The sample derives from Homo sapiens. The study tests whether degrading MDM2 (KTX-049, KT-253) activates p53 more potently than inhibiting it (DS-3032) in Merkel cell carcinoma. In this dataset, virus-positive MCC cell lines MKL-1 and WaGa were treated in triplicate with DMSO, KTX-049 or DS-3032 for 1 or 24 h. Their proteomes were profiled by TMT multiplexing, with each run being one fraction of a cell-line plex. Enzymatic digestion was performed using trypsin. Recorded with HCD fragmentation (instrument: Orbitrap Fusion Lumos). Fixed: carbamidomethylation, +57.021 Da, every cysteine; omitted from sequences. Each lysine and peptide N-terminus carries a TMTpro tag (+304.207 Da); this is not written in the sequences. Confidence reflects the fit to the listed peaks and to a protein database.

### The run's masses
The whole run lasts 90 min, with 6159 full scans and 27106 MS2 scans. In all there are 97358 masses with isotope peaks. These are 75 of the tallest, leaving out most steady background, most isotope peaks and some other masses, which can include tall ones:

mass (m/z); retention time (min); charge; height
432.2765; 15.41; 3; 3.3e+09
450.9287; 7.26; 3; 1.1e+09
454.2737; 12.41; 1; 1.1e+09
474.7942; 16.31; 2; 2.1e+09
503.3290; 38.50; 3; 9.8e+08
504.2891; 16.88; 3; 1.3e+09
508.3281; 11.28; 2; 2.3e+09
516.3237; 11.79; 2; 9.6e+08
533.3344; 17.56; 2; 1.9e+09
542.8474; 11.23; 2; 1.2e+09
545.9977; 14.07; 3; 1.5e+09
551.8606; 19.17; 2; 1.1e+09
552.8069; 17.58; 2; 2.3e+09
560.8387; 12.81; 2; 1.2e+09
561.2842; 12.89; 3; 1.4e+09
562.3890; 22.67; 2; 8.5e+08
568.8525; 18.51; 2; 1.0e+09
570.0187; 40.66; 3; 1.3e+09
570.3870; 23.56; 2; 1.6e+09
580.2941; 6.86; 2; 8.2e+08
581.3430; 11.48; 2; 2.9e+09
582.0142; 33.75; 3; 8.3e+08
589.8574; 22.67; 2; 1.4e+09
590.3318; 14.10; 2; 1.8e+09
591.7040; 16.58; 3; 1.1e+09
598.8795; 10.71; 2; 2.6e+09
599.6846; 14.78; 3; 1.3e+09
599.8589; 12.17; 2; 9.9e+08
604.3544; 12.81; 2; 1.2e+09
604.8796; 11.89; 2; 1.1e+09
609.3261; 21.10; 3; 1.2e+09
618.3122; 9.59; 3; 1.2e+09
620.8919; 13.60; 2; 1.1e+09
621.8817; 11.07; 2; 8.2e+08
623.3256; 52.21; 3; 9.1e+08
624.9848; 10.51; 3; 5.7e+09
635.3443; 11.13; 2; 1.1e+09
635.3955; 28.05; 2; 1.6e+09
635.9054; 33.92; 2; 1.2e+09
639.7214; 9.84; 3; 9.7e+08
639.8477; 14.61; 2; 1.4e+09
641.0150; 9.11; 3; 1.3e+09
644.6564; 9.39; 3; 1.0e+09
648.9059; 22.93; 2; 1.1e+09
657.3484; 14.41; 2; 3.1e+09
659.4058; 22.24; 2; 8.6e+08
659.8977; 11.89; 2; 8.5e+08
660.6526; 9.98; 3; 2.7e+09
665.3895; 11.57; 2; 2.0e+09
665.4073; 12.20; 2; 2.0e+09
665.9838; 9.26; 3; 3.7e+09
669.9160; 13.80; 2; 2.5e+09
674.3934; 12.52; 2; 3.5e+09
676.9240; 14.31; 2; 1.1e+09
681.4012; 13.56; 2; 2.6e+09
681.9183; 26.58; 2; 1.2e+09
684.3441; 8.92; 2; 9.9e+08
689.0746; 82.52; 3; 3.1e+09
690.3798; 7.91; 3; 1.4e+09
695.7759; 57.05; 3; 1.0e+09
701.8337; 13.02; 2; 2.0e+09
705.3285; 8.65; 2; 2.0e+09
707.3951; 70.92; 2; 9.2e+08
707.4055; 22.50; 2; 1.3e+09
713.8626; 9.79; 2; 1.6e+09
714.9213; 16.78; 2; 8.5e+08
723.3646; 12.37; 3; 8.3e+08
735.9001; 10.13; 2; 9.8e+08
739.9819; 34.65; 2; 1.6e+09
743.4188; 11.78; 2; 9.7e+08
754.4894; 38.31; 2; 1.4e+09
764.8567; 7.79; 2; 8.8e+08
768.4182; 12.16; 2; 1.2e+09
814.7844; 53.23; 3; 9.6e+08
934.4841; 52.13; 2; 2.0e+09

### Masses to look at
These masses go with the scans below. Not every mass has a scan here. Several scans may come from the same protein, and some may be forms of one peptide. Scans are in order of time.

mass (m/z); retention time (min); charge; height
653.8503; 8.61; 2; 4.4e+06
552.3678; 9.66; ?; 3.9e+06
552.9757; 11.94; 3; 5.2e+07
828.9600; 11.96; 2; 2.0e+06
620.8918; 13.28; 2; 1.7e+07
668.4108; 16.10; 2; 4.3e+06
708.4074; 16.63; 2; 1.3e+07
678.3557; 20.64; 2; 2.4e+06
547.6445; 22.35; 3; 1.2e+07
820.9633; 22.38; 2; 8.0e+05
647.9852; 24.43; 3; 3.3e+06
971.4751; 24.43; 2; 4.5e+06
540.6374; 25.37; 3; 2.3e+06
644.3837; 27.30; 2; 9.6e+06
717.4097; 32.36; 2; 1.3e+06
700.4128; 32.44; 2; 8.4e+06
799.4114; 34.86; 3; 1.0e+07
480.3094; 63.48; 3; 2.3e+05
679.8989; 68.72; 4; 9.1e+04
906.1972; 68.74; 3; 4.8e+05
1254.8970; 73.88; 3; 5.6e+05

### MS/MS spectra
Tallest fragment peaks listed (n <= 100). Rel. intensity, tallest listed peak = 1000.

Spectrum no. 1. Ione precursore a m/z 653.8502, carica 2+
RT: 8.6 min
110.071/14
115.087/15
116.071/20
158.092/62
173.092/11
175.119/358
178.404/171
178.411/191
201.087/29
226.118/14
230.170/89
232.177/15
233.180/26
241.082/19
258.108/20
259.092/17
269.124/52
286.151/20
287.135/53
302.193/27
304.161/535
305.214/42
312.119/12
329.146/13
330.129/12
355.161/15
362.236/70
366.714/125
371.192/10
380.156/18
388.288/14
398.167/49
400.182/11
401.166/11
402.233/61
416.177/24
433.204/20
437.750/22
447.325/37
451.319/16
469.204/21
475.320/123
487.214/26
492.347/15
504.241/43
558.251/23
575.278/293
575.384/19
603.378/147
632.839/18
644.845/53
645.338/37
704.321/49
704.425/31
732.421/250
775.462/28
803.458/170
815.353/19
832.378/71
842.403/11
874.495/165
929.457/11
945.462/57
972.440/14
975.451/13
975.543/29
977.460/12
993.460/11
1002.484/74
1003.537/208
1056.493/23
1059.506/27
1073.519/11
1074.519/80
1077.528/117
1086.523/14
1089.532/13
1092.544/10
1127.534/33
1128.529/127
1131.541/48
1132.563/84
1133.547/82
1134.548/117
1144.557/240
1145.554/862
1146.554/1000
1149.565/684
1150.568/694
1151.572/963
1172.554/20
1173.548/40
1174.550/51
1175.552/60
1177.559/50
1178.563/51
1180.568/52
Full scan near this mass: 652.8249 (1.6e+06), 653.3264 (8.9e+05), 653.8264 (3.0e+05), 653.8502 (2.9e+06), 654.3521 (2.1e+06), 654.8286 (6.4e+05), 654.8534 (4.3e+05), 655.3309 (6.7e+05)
Best match: GLQEAAEER
Confidence in the match: 99%
Protein: Neurosecretory protein VGF (VGF, O15240)
Fragment ions: y1+ = 175.119; y2+ = 304.161; y3+ = 433.204; y4+ = 504.241; y5+ = 575.278; y6+ = 704.321; y7+ = 832.378; y8+ = 945.462; b1+ = 362.236; b2+ = 475.320; b3+ = 603.378; b4+ = 732.421; b5+ = 803.458; b6+ = 874.495; b7+ = 1003.537; y1-NH3+ = 158.092; y2-H2O+ = 286.151; y2-NH3+ = 287.135; y3-NH3+ = 416.177; y4-NH3+ = 487.214; y5-NH3+ = 558.251; y7-NH3+ = 815.353; a2+ = 447.325; a3+ = 575.384; a4+ = 704.425; a5+ = 775.462; a7+ = 975.543; p-H2O++ = 644.845; p-NH3++ = 645.338; int. AEE-H2O = 312.119; int. QEA = 329.146; int. AEE = 330.129; int. LQE = 371.192; int. QEAA = 400.182; int. EAAE = 401.166; whole tag = 305.214

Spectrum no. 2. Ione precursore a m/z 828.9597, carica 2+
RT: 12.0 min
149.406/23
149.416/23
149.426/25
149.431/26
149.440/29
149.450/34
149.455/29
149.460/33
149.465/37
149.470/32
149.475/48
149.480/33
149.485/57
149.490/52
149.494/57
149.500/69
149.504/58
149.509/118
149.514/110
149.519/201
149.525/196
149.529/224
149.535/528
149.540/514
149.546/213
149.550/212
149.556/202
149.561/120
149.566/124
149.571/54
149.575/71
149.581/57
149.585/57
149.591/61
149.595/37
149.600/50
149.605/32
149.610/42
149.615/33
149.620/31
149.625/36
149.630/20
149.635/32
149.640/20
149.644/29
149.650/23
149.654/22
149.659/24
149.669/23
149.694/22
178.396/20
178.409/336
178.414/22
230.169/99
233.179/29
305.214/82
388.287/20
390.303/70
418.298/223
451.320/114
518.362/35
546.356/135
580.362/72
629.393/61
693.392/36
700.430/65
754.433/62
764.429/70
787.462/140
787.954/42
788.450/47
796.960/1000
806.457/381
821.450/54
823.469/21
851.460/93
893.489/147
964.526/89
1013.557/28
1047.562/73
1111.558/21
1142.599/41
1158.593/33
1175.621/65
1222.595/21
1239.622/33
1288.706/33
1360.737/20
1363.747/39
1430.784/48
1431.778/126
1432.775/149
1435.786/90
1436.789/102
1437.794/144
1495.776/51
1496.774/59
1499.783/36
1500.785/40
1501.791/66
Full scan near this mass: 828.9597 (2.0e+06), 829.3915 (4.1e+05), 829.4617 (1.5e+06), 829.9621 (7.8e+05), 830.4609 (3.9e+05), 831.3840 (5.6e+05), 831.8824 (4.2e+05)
Best match: LQM[+15.9949]ASPEEK
Confidence in the match: 99%
Protein: PCI domain-containing protein 2 (PCID2, Q5JVF3)
Fragment ions: y1+ = 451.320; y2+ = 580.362; y4+ = 806.457; y5+ = 893.489; y6+ = 964.526; y7+ = 1111.558; y8+ = 1239.622; b1+ = 418.298; b2+ = 546.356; b3+ = 693.392; b4+ = 764.429; b5+ = 851.460; y4-H2O+ = 788.450; y7-CH4SO+ = 1047.562; y8-CH4SO+ = 1175.621; y8-NH3+ = 1222.595; b3-CH4SO+ = 629.393; b4-CH4SO+ = 700.430; b5-CH4SO+ = 787.462; b7-CH4SO+ = 1013.557; b8-CH4SO+ = 1142.599; a1+ = 390.303; a2+ = 518.362; a5+ = 823.469; p-CH4SO++ = 796.960; whole tag = 305.214

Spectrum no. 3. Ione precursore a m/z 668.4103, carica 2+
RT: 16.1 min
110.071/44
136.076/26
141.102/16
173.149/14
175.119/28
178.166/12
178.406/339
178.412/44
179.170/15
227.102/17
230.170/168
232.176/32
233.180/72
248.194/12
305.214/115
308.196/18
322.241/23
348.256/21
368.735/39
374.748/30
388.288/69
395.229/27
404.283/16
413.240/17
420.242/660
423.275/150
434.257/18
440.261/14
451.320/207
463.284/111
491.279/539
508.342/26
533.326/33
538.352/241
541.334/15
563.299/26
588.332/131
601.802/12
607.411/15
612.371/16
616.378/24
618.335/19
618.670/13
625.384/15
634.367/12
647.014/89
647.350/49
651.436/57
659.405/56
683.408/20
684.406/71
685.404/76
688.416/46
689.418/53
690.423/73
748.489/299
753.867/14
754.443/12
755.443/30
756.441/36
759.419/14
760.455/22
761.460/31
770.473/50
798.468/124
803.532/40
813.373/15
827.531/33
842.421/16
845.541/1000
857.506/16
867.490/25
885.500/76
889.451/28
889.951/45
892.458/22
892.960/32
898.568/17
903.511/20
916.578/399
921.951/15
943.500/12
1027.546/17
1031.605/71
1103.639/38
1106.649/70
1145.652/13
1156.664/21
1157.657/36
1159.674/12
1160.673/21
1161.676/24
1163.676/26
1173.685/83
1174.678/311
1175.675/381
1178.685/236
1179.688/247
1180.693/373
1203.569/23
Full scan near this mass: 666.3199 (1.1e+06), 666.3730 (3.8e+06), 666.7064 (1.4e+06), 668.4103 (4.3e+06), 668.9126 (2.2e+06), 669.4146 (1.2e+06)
Best match: DAPPLSK
Confidence in the match: 99%
Protein: Low-density lipoprotein receptor-related protein 11 (LRP11, Q86VZ4)
Fragment ions: y1+ = 451.320; y2+ = 538.352; y3+ = 651.436; y4+ = 748.489; y4++ = 374.748; y5+ = 845.541; y5++ = 423.275; y6+ = 916.578; b1+ = 420.242; b2+ = 491.279; b3+ = 588.332; b5+ = 798.468; b6+ = 885.500; y5-H2O+ = 827.531; y6-H2O+ = 898.568; b6-H2O+ = 867.490; a2+ = 463.284; a5+ = 770.473; a6+ = 857.506; p-H2O++ = 659.405; int. PPL = 308.196; int. PPLS = 395.229; whole tag = 305.214

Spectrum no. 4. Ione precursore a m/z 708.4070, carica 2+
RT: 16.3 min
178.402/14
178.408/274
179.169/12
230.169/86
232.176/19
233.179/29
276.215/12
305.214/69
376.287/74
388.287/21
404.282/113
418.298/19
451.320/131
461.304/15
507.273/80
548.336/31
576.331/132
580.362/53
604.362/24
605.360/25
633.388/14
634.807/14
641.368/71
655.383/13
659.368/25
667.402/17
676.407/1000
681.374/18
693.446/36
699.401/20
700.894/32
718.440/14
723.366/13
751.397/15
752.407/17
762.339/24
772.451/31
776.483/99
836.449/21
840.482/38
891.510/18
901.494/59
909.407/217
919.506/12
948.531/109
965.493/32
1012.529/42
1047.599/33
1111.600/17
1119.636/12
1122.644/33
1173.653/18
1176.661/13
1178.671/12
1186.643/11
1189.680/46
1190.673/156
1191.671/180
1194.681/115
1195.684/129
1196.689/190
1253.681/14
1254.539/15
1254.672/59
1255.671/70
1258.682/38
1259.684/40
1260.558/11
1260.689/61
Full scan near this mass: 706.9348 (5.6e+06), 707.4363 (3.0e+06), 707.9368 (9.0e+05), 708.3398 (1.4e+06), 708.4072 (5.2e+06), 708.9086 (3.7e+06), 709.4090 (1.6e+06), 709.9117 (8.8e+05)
Best match: VGDM[+15.9949]LEK
Confidence in the match: 99%
Protein: PCI domain-containing protein 2 (PCID2, Q5JVF3)
Fragment ions: y1+ = 451.320; y2+ = 580.362; y3+ = 693.446; y4+ = 840.482; y6+ = 1012.529; b1+ = 404.282; b2+ = 461.304; b3+ = 576.331; b4+ = 723.366; b5+ = 836.449; b6+ = 965.493; y4-CH4SO+ = 776.483; y5-CH4SO+ = 891.510; y6-CH4SO+ = 948.531; b4-CH4SO+ = 659.368; b5-CH4SO+ = 772.451; b6-CH4SO+ = 901.494; a1+ = 376.287; a3+ = 548.336; p-CH4SO++ = 676.407; p-H2O++ = 699.401; whole tag = 305.214

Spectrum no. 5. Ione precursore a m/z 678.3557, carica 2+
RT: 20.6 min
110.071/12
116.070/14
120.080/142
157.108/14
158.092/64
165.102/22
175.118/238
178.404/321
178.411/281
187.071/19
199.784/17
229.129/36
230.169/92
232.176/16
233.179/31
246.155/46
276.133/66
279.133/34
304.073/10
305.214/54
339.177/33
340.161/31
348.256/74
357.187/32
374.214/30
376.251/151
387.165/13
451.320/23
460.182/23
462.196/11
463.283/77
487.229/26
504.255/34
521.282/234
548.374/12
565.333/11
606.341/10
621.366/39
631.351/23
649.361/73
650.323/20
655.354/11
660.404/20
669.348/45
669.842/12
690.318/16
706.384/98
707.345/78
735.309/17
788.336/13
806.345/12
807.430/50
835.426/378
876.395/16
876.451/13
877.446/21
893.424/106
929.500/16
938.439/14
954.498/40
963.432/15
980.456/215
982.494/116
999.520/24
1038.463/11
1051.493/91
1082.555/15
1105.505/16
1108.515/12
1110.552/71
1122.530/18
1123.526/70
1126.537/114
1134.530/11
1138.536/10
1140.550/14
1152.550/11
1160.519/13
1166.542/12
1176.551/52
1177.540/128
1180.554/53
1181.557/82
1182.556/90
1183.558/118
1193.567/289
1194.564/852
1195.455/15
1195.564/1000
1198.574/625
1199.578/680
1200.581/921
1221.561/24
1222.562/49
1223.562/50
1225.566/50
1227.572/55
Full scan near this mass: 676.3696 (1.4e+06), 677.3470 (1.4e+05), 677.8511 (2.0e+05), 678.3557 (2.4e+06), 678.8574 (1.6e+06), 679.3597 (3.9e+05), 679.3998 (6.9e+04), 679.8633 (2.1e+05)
Best match: ASWGEFQAR
Confidence in the match: 99%
Protein: Neurosecretory protein VGF (VGF, O15240)
Fragment ions: y1+ = 175.118; y2+ = 246.155; y3+ = 374.214; y4+ = 521.282; y5+ = 650.323; y6+ = 707.345; y7+ = 893.424; y8+ = 980.456; b1+ = 376.251; b2+ = 463.283; b3+ = 649.361; b4+ = 706.384; b5+ = 835.426; b6+ = 982.494; b7+ = 1110.552; y1-H2O+ = 157.108; y1-NH3+ = 158.092; y2-NH3+ = 229.129; y3-NH3+ = 357.187; y4-NH3+ = 504.255; y6-NH3+ = 690.318; y7-NH3+ = 876.395; y8-NH3+ = 963.432; b3-H2O+ = 631.351; a1+ = 348.256; a3+ = 621.366; a5+ = 807.430; a6+ = 954.498; a7+ = 1082.555; p-H2O++ = 669.348; p-NH3++ = 669.842; int. SWGE = 460.182; int. GEFQ = 462.196; immonium F = 120.080; whole tag = 305.214

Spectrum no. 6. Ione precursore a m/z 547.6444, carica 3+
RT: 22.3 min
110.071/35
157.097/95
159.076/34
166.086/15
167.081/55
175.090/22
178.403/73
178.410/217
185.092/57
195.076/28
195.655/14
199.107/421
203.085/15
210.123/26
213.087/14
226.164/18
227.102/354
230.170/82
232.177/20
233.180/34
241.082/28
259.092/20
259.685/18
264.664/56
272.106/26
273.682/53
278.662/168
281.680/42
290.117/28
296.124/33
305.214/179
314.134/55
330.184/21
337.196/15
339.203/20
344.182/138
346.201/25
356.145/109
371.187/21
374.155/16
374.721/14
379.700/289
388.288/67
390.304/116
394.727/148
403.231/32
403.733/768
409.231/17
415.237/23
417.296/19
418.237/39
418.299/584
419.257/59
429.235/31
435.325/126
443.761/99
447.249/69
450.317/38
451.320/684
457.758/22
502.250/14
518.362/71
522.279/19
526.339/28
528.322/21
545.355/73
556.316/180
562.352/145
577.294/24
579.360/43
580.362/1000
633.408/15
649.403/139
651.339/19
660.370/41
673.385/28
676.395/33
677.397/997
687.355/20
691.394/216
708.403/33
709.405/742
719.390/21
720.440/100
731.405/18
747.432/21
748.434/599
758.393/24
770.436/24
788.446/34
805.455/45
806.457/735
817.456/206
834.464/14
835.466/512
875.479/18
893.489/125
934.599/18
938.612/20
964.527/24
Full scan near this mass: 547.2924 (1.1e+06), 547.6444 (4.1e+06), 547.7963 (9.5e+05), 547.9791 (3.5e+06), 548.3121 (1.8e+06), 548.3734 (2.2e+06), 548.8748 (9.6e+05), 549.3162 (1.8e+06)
Compared with scan 2, the neutral mass is about 15.99 Da lighter. Recurring here: that scan's b1+, y1+, y2+, y4+, y5+ and y6+. Moved by the same mass: scan 2's b3+ to 677.397, b4+ to 748.434, b5+ to 835.466.
Best match: LQMASPEEK
Confidence in the match: 99%
Protein: PCI domain-containing protein 2 (PCID2, Q5JVF3)
Fragment ions: y1+ = 451.320; y1++ = 226.164; y2+ = 580.362; y3+ = 709.405; y4+ = 806.457; y4++ = 403.733; y5+ = 893.489; y5++ = 447.249; y6+ = 964.527; b1+ = 418.299; b3+ = 677.397; b4+ = 748.434; b5+ = 835.466; y2-H2O+ = 562.352; y2-H2O++ = 281.680; y3-H2O+ = 691.394; y3-H2O++ = 346.201; y4-H2O+ = 788.446; y4-H2O++ = 394.727; y5-H2O+ = 875.479; b3-NH3+ = 660.370; b4-NH3+ = 731.405; b5-H2O+ = 817.456; a1+ = 390.304; a2+ = 518.362; a3+ = 649.403; a4+ = 720.440; int. SP-CO = 157.097; int. AS = 159.076; int. SP-H2O = 167.081; int. MA-CO = 175.090; int. SP = 185.092; int. PE-CO = 199.107; int. MA = 203.085; int. PE = 227.102; int. EE-H2O = 241.082; int. EE = 259.092; int. MAS-H2O = 272.106; int. MAS = 290.117; int. SPE-H2O = 296.124; int. SPE = 314.134; int. PEE = 356.145; whole tag = 305.214

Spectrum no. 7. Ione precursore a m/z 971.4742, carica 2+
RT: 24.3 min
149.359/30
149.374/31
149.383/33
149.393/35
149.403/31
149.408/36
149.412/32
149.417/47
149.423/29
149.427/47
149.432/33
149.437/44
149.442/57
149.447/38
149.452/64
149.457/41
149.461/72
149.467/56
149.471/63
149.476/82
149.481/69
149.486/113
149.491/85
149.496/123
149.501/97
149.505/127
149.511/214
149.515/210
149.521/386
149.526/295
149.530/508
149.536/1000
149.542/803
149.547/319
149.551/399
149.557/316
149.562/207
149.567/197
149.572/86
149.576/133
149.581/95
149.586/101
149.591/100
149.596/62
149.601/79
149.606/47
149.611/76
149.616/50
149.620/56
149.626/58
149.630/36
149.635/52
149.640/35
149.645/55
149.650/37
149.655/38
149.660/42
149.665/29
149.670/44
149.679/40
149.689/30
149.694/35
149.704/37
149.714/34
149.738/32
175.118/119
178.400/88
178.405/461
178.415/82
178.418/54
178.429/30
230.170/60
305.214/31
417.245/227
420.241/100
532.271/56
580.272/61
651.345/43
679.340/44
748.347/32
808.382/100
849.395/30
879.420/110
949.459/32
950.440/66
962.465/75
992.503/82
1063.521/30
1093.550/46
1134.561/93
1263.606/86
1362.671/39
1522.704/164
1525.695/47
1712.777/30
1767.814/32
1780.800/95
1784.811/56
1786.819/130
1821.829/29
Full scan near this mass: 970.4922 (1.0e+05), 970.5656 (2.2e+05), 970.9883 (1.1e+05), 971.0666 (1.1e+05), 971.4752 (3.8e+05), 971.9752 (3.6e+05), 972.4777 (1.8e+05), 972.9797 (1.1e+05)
Best match: DCVEALTTSEDIER
Confidence in the match: 99%
Protein: Telomere length regulation protein TEL2 homolog (TELO2, Q9Y4R8)
Fragment ions: y1+ = 175.118; y3+ = 417.245; y4+ = 532.271; y6+ = 748.347; y7+ = 849.395; y8+ = 950.440; y9+ = 1063.521; y10+ = 1134.561; y11+ = 1263.606; y12+ = 1362.671; y13+ = 1522.704; b1+ = 420.241; b2+ = 580.272; b3+ = 679.340; b4+ = 808.382; b5+ = 879.420; b6+ = 992.503; b7+ = 1093.550; b11+ = 1525.695; b13+ = 1767.814; a3+ = 651.345; p-H2O++ = 962.465; whole tag = 305.214

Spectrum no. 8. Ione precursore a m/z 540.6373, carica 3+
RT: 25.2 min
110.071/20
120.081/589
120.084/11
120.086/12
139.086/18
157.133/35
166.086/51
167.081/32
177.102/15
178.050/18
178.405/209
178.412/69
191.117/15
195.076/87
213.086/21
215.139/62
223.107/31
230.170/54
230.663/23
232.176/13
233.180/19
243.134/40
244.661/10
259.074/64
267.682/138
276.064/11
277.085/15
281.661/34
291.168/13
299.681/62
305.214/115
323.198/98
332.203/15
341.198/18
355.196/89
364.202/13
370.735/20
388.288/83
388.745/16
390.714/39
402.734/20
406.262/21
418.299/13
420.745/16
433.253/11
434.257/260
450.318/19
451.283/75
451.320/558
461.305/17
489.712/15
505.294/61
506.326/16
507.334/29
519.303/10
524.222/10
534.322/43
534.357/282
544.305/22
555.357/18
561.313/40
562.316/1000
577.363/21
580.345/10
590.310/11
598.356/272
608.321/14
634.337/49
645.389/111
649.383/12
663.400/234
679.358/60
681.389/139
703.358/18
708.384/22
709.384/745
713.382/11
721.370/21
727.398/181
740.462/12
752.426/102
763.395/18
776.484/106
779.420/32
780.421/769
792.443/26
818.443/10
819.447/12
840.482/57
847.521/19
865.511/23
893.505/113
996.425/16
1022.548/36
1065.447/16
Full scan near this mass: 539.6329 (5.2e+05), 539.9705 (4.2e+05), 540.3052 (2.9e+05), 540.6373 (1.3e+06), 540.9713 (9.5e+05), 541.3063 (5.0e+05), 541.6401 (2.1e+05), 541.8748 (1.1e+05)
Best match: EQFALEM[+15.9949]K
Confidence in the match: 99%
Protein: YEATS domain-containing protein 2 (YEATS2, Q9ULM3)
Fragment ions: y1+ = 451.320; y2+ = 598.356; y2++ = 299.681; y3+ = 727.398; y3++ = 364.202; y4+ = 840.482; y4++ = 420.745; b1+ = 434.257; b2+ = 562.316; b3+ = 709.384; b4+ = 780.421; b5+ = 893.505; b6+ = 1022.548; y2-CH4SO+ = 534.357; y2-H2O+ = 580.345; y2-CH4SO++ = 267.682; y2-NH3++ = 291.168; y3-CH4SO+ = 663.400; y3-CH4SO++ = 332.203; y3-H2O++ = 355.196; y4-CH4SO+ = 776.484; y4-CH4SO++ = 388.745; y5-CH4SO+ = 847.521; b2-H2O+ = 544.305; b4-NH3+ = 763.395; a1+ = 406.262; a2+ = 534.322; a3+ = 681.389; a4+ = 752.426; a5+ = 865.511; p-CH4SO+++ = 519.303; int. LE-CO = 215.139; int. LE = 243.134; int. EM[+15.9949]-H2O = 259.074; int. EM[+15.9949] = 277.085; immonium F = 120.081; whole tag = 305.214
Likely also present: DTSAILDM[+15.9949]K/3 at m/z 539.97, with b3+ = 608.321; b4+ = 679.358; y3+ = 713.382; b5+ = 792.443

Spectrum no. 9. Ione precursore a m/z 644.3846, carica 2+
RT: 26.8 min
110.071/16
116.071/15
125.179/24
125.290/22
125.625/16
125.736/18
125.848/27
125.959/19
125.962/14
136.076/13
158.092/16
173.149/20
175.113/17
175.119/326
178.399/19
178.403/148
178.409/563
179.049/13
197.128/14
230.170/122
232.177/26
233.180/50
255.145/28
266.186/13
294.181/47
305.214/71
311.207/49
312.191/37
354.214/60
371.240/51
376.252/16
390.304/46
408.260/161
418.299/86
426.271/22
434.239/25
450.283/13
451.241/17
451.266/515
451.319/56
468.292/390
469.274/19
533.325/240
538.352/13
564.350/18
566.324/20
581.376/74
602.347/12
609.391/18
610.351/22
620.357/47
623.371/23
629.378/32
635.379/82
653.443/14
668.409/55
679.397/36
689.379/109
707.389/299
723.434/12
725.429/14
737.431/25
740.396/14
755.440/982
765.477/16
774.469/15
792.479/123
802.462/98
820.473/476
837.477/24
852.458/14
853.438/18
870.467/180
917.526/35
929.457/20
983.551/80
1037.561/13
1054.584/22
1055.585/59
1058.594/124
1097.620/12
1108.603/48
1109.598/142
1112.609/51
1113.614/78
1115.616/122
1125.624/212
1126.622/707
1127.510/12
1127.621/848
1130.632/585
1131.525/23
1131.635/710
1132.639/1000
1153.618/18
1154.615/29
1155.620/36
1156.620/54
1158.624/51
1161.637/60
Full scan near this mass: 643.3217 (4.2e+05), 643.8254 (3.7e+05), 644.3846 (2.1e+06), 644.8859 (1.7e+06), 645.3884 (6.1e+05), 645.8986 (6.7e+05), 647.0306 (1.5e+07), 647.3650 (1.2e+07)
Best match: LDSSLPPVR
Confidence in the match: 99%
Protein: Telomere length regulation protein TEL2 homolog (TELO2, Q9Y4R8)
Fragment ions: y1+ = 175.119; y3+ = 371.240; y4+ = 468.292; y5+ = 581.376; y6+ = 668.409; y7+ = 755.440; y8+ = 870.467; b1+ = 418.299; b2+ = 533.325; b3+ = 620.357; b4+ = 707.389; b5+ = 820.473; b6+ = 917.526; y1-NH3+ = 158.092; y3-NH3+ = 354.214; y4-H2O+ = 450.283; y4-NH3+ = 451.266; y5-NH3+ = 564.350; y7-H2O+ = 737.431; y8-H2O+ = 852.458; y8-NH3+ = 853.438; b3-H2O+ = 602.347; b4-H2O+ = 689.379; b5-H2O+ = 802.462; a1+ = 390.304; a4+ = 679.397; a5+ = 792.479; p-H2O++ = 635.379; int. PPV = 294.181; whole tag = 305.214

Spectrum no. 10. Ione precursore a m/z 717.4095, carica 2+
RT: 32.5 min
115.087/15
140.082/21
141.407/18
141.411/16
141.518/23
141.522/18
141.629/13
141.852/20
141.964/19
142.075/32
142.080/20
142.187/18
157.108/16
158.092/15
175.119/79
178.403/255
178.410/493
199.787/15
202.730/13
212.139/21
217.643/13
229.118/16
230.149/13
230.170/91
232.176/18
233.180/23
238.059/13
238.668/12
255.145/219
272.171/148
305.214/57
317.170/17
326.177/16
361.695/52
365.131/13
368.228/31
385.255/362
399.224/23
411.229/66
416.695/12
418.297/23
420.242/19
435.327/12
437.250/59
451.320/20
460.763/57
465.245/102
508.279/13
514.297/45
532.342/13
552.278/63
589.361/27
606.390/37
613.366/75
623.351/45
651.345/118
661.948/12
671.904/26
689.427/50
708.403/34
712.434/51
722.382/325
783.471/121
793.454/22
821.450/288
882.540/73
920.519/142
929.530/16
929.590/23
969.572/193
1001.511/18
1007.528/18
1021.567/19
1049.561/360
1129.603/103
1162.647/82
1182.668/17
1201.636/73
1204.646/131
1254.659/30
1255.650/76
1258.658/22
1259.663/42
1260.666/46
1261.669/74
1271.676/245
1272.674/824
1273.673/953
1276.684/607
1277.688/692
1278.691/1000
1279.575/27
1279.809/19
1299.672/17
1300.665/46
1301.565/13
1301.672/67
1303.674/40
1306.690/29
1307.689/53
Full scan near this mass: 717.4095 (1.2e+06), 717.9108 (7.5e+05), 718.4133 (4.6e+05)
Best match: CSVAVVELPR
Confidence in the match: 99%
Protein: Low-density lipoprotein receptor-related protein 11 (LRP11, Q86VZ4)
Fragment ions: y1+ = 175.119; y2+ = 272.171; y3+ = 385.255; y4+ = 514.297; y5+ = 613.366; y6+ = 712.434; y7+ = 783.471; y8+ = 882.540; y9+ = 969.572; b1+ = 465.245; b2+ = 552.278; b3+ = 651.345; b4+ = 722.382; b5+ = 821.450; b6+ = 920.519; b7+ = 1049.561; b8+ = 1162.647; y1-H2O+ = 157.108; y1-NH3+ = 158.092; y2-NH3+ = 255.145; y3-NH3+ = 368.228; a1+ = 437.250; a3+ = 623.351; a5+ = 793.454; a7+ = 1021.567; p-H2O++ = 708.403; int. AVVE = 399.224; whole tag = 305.214

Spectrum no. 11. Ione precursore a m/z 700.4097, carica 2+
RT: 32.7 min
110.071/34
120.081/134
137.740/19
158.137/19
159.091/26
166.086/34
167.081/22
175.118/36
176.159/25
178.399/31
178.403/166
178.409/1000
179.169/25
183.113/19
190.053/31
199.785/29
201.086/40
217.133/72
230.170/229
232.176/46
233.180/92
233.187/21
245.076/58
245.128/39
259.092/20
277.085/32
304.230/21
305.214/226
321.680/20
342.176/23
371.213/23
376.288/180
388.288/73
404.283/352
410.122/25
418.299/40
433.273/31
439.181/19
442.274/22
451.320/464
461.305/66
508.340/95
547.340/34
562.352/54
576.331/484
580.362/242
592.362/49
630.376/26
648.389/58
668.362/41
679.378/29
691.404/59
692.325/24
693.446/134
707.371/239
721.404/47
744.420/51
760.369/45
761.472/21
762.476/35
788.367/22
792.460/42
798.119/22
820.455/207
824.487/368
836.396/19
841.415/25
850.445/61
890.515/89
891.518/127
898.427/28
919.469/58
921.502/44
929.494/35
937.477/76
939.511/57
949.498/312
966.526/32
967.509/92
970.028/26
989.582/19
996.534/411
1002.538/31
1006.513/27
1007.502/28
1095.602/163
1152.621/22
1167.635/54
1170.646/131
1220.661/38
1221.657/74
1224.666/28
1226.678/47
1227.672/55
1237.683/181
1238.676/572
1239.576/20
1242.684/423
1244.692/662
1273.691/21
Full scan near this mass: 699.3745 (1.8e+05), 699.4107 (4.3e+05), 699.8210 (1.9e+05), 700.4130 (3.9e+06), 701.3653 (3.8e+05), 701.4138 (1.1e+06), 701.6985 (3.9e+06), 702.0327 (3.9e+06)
Against scan 4, this peptide measures about 15.99 Da lighter. Recurring here: that scan's b1+, b2+, b3+, y1+, y2+ and y3+. Shifted by that mass: scan 4's b4+ to 707.371, b5+ to 820.455, b6+ to 949.498, y4+ to 824.487, y6+ to 996.534.
Best match: VGDMLEK
Confidence in the match: 99%
Protein: PCI domain-containing protein 2 (PCID2, Q5JVF3)
Fragment ions: y1+ = 451.320; y2+ = 580.362; y3+ = 693.446; y4+ = 824.487; y5+ = 939.511; y6+ = 996.534; b1+ = 404.283; b2+ = 461.305; b3+ = 576.331; b4+ = 707.371; b5+ = 820.455; b6+ = 949.498; y2-H2O+ = 562.352; y5-H2O+ = 921.502; a1+ = 376.288; a4+ = 679.378; a5+ = 792.460; p-H2O++ = 691.404; whole tag = 305.214
Likely also present: SSLEESPFEA/2 at m/z 700.35, with b3+ = 592.362; b4+ = 721.404; b5+ = 850.445; b6+ = 937.477

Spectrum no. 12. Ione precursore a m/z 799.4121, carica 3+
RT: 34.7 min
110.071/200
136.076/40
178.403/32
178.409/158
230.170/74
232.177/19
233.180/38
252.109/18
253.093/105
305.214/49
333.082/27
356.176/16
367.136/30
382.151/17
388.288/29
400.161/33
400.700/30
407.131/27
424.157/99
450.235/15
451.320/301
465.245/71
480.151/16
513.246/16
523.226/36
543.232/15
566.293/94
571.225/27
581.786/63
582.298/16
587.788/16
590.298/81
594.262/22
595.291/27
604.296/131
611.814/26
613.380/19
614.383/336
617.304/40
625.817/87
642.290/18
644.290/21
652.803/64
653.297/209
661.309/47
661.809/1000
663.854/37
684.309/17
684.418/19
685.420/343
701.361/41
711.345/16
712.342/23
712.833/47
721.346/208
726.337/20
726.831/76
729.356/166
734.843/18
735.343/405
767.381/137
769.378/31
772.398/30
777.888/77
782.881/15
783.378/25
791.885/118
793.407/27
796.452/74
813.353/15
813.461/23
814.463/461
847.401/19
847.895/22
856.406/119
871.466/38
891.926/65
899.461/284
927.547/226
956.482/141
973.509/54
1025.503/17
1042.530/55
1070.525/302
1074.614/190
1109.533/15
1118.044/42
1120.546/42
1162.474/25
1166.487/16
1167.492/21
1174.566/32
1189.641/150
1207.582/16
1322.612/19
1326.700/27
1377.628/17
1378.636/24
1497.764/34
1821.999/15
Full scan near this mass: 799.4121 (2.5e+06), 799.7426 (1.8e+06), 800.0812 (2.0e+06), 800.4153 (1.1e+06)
Best match: CTYAVGNHDFIEAYK
Confidence in the match: 99%
Protein: PCI domain-containing protein 2 (PCID2, Q5JVF3)
Fragment ions: y1+ = 451.320; y2+ = 614.383; y3+ = 685.420; y4+ = 814.463; y5+ = 927.547; y6+ = 1074.614; y7+ = 1189.641; y8+ = 1326.700; y8++ = 663.854; y10+ = 1497.764; b1+ = 465.245; b2+ = 566.293; b3+ = 729.356; b5+ = 899.461; b6+ = 956.482; b7+ = 1070.525; b8+ = 1207.582; b8++ = 604.296; b9+ = 1322.612; b9++ = 661.809; b10++ = 735.343; b11++ = 791.885; b12++ = 856.406; b13++ = 891.926; y4-H2O+ = 796.452; b3-H2O+ = 711.345; b8-H2O++ = 595.291; b9-H2O++ = 652.803; b9-NH3++ = 653.297; b10-H2O++ = 726.337; b10-NH3++ = 726.831; b11-H2O++ = 782.881; b11-NH3++ = 783.378; b12-H2O++ = 847.401; b12-NH3++ = 847.895; a3+ = 701.361; a5+ = 871.466; a7+ = 1042.530; p-H2O+++ = 793.407; int. NH = 252.109; int. HD = 253.093; int. NHD = 367.136; int. HDF = 400.161; int. GNHD = 424.157; int. HDFI = 513.246; immonium H = 110.071; immonium Y = 136.076; whole tag = 305.214

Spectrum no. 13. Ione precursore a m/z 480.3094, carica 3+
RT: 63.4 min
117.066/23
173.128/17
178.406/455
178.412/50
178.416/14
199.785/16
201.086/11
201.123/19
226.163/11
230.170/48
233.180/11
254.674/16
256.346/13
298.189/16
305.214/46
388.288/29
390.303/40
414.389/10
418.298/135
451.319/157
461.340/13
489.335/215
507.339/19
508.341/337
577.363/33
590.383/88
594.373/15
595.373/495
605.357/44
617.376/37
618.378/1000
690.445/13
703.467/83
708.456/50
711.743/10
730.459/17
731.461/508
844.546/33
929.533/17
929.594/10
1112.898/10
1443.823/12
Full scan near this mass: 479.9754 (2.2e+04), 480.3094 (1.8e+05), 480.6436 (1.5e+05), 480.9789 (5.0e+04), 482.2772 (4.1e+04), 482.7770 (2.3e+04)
Best match: LAELLSGK
Confidence in the match: 99%
Protein: Calpain-15 (CAPN15, O75808)
Fragment ions: y1+ = 451.319; y1++ = 226.163; y2+ = 508.341; y2++ = 254.674; y3+ = 595.373; y3++ = 298.189; y4+ = 708.456; b1+ = 418.298; b2+ = 489.335; b3+ = 618.378; b4+ = 731.461; b5+ = 844.546; y3-H2O+ = 577.363; y4-H2O+ = 690.445; a1+ = 390.303; a2+ = 461.340; a3+ = 590.383; a4+ = 703.467; int. LS-CO = 173.128; int. AE = 201.086; int. LS = 201.123; whole tag = 305.214

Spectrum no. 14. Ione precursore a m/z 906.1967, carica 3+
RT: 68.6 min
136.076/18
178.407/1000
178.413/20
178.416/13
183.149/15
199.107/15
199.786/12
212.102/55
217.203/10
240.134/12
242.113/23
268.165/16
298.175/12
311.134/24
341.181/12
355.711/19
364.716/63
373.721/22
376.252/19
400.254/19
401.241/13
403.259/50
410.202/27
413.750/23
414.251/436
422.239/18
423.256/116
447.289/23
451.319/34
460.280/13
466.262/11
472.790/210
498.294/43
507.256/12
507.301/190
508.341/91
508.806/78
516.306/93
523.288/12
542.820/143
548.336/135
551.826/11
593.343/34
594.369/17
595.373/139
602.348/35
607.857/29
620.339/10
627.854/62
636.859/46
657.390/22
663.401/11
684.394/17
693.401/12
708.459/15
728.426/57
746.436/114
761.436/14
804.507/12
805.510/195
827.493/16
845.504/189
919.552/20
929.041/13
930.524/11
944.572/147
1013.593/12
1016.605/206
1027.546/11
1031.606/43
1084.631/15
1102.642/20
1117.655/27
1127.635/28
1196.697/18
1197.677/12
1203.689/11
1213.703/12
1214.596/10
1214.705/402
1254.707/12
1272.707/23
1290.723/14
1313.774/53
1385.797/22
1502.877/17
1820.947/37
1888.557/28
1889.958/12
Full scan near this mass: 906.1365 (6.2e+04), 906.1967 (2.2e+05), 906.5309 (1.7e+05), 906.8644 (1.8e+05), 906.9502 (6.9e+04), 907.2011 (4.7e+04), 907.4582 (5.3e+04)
Best match: AATPTVVSATSLVPTPNPISGK
Confidence in the match: 99%
Protein: YEATS domain-containing protein 2 (YEATS2, Q9ULM3)
Fragment ions: y1+ = 451.319; y2+ = 508.341; y3+ = 595.373; y4+ = 708.459; y5+ = 805.510; y5++ = 403.259; y6+ = 919.552; y6++ = 460.280; y7+ = 1016.605; y7++ = 508.806; y8+ = 1117.655; y9+ = 1214.705; y9++ = 607.857; y10+ = 1313.774; y10++ = 657.390; b1+ = 376.252; b2+ = 447.289; b3+ = 548.336; b5+ = 746.436; b6+ = 845.504; b7+ = 944.572; b8+ = 1031.606; b9+ = 1102.642; b10+ = 1203.689; b11+ = 1290.723; b13+ = 1502.877; y9-H2O+ = 1196.697; y9-NH3+ = 1197.677; b5-H2O+ = 728.426; b6-H2O+ = 827.493; b8-H2O+ = 1013.593; b9-H2O+ = 1084.631; b11-H2O+ = 1272.707; b12-H2O+ = 1385.797; int. TP = 199.107; int. PN = 212.102; int. PTV = 298.175; int. TSLV = 401.241; int. PTPN = 410.202; int. PNPI = 422.239; int. PTPNP = 507.256; int. PTPNPI = 620.339

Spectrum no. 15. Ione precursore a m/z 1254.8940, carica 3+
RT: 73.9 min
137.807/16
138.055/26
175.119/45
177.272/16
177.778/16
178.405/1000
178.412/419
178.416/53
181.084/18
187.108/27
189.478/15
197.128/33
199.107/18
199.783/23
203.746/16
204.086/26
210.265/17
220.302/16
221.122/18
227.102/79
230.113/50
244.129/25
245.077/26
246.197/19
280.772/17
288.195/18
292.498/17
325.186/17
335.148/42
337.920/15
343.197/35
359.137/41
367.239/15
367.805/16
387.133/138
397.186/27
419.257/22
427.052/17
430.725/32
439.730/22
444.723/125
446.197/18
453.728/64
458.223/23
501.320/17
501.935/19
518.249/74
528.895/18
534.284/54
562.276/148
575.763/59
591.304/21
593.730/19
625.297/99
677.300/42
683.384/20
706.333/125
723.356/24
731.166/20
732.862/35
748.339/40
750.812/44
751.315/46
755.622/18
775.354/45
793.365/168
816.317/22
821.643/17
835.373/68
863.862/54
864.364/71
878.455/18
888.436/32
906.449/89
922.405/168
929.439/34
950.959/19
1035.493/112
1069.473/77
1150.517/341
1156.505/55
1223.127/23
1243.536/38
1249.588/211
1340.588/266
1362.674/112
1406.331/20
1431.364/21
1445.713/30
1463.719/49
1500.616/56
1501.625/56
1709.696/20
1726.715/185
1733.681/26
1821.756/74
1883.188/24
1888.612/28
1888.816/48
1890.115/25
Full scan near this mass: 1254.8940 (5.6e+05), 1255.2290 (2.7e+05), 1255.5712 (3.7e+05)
Best match: NDGDSIEDVLTQIDSEPECPSSFSSADNLCR at M+1
Confidence in the match: 90%
Next best: NDGDSIEDVLTQ[+0.9840]IDSEPECPSSFSSADNLCR, 10%
Deamidation and a 13C precursor both add about 1 Da.
Protein: YEATS domain-containing protein 2 (YEATS2, Q9ULM3)
Fragment ions under the best match: y1+ = 175.119; y2+ = 335.148; y4+ = 562.276; y5+ = 677.300; y6+ = 748.339; y7+ = 835.373; y8+ = 922.405; y9+ = 1069.473; y10+ = 1156.505; y11+ = 1243.536; y12+ = 1340.588; y13+ = 1500.616; y13++ = 750.812; y15+ = 1726.715; y15++ = 863.862; b1+ = 419.257; b2+ = 534.284; b3+ = 591.304; b4+ = 706.333; b5+ = 793.365; b6+ = 906.449; b7+ = 1035.493; b8+ = 1150.517; b9+ = 1249.588; b10+ = 1362.674; b11+ = 1463.719; y15-NH3+ = 1709.696; b5-H2O+ = 775.354; b6-H2O+ = 888.436; b11-H2O+ = 1445.713; a6+ = 878.455; int. EP-CO = 199.107; int. EP = 227.102; int. TQ = 230.113; int. ED = 245.077; int. LTQ-H2O = 325.186; int. LTQ = 343.197; int. PEC = 387.133; int. TQID = 458.223; y13++ M+1 = 751.315; y15++ M+1 = 864.364; y13+ M+1 = 1501.625

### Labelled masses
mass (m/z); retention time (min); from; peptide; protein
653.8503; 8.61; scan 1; GLQEAAEER; VGF
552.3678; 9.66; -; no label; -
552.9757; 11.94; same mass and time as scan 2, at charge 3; LQM[+15.9949]ASPEEK; PCID2
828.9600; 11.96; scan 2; LQM[+15.9949]ASPEEK; PCID2
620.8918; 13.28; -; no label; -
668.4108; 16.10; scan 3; DAPPLSK; LRP11
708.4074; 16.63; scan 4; VGDM[+15.9949]LEK; PCID2
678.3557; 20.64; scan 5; ASWGEFQAR; VGF
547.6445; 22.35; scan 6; LQMASPEEK; PCID2
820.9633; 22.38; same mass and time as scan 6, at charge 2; LQMASPEEK; PCID2
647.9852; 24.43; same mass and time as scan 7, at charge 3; DCVEALTTSEDIER; TELO2
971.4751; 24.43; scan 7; DCVEALTTSEDIER; TELO2
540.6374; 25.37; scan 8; EQFALEM[+15.9949]K; YEATS2
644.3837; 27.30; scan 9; LDSSLPPVR; TELO2
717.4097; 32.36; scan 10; CSVAVVELPR; LRP11
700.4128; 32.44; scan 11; VGDMLEK; PCID2
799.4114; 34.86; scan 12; CTYAVGNHDFIEAYK; PCID2
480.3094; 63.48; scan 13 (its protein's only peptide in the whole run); LAELLSGK; CAPN15 (rests on one peptide)
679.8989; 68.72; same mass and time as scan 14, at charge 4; AATPTVVSATSLVPTPNPISGK; YEATS2
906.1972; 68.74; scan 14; AATPTVVSATSLVPTPNPISGK; YEATS2
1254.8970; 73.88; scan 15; NDGDSIEDVLTQIDSEPECPSSFSSADNLCR at M+1; YEATS2

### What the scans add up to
- Scans 1 and 5: 2 peptides of Neurosecretory protein VGF (VGF, O15240). These scans cover residues 208-216 and 350-358 of its 615 residues.
- Scans 2, 4, 6, 11 and 12: 3 peptides of PCI domain-containing protein 2 (PCID2, Q5JVF3). These scans cover residues 41-49, 68-82 and 134-140 of its 399 residues.
- Scans 3 and 10: 2 peptides of Low-density lipoprotein receptor-related protein 11 (LRP11, Q86VZ4). These scans cover residues 140-149 and 207-213 of its 500 residues.
- Scans 7 and 9: 2 peptides of Telomere length regulation protein TEL2 homolog (TELO2, Q9Y4R8). These scans cover residues 395-403 and 517-530 of its 837 residues.
- Scans 8, 14 and 15: 3 peptides of YEATS domain-containing protein 2 (YEATS2, Q9ULM3). These scans cover residues 48-55, 1007-1028 and 1245-1275 of its 1422 residues.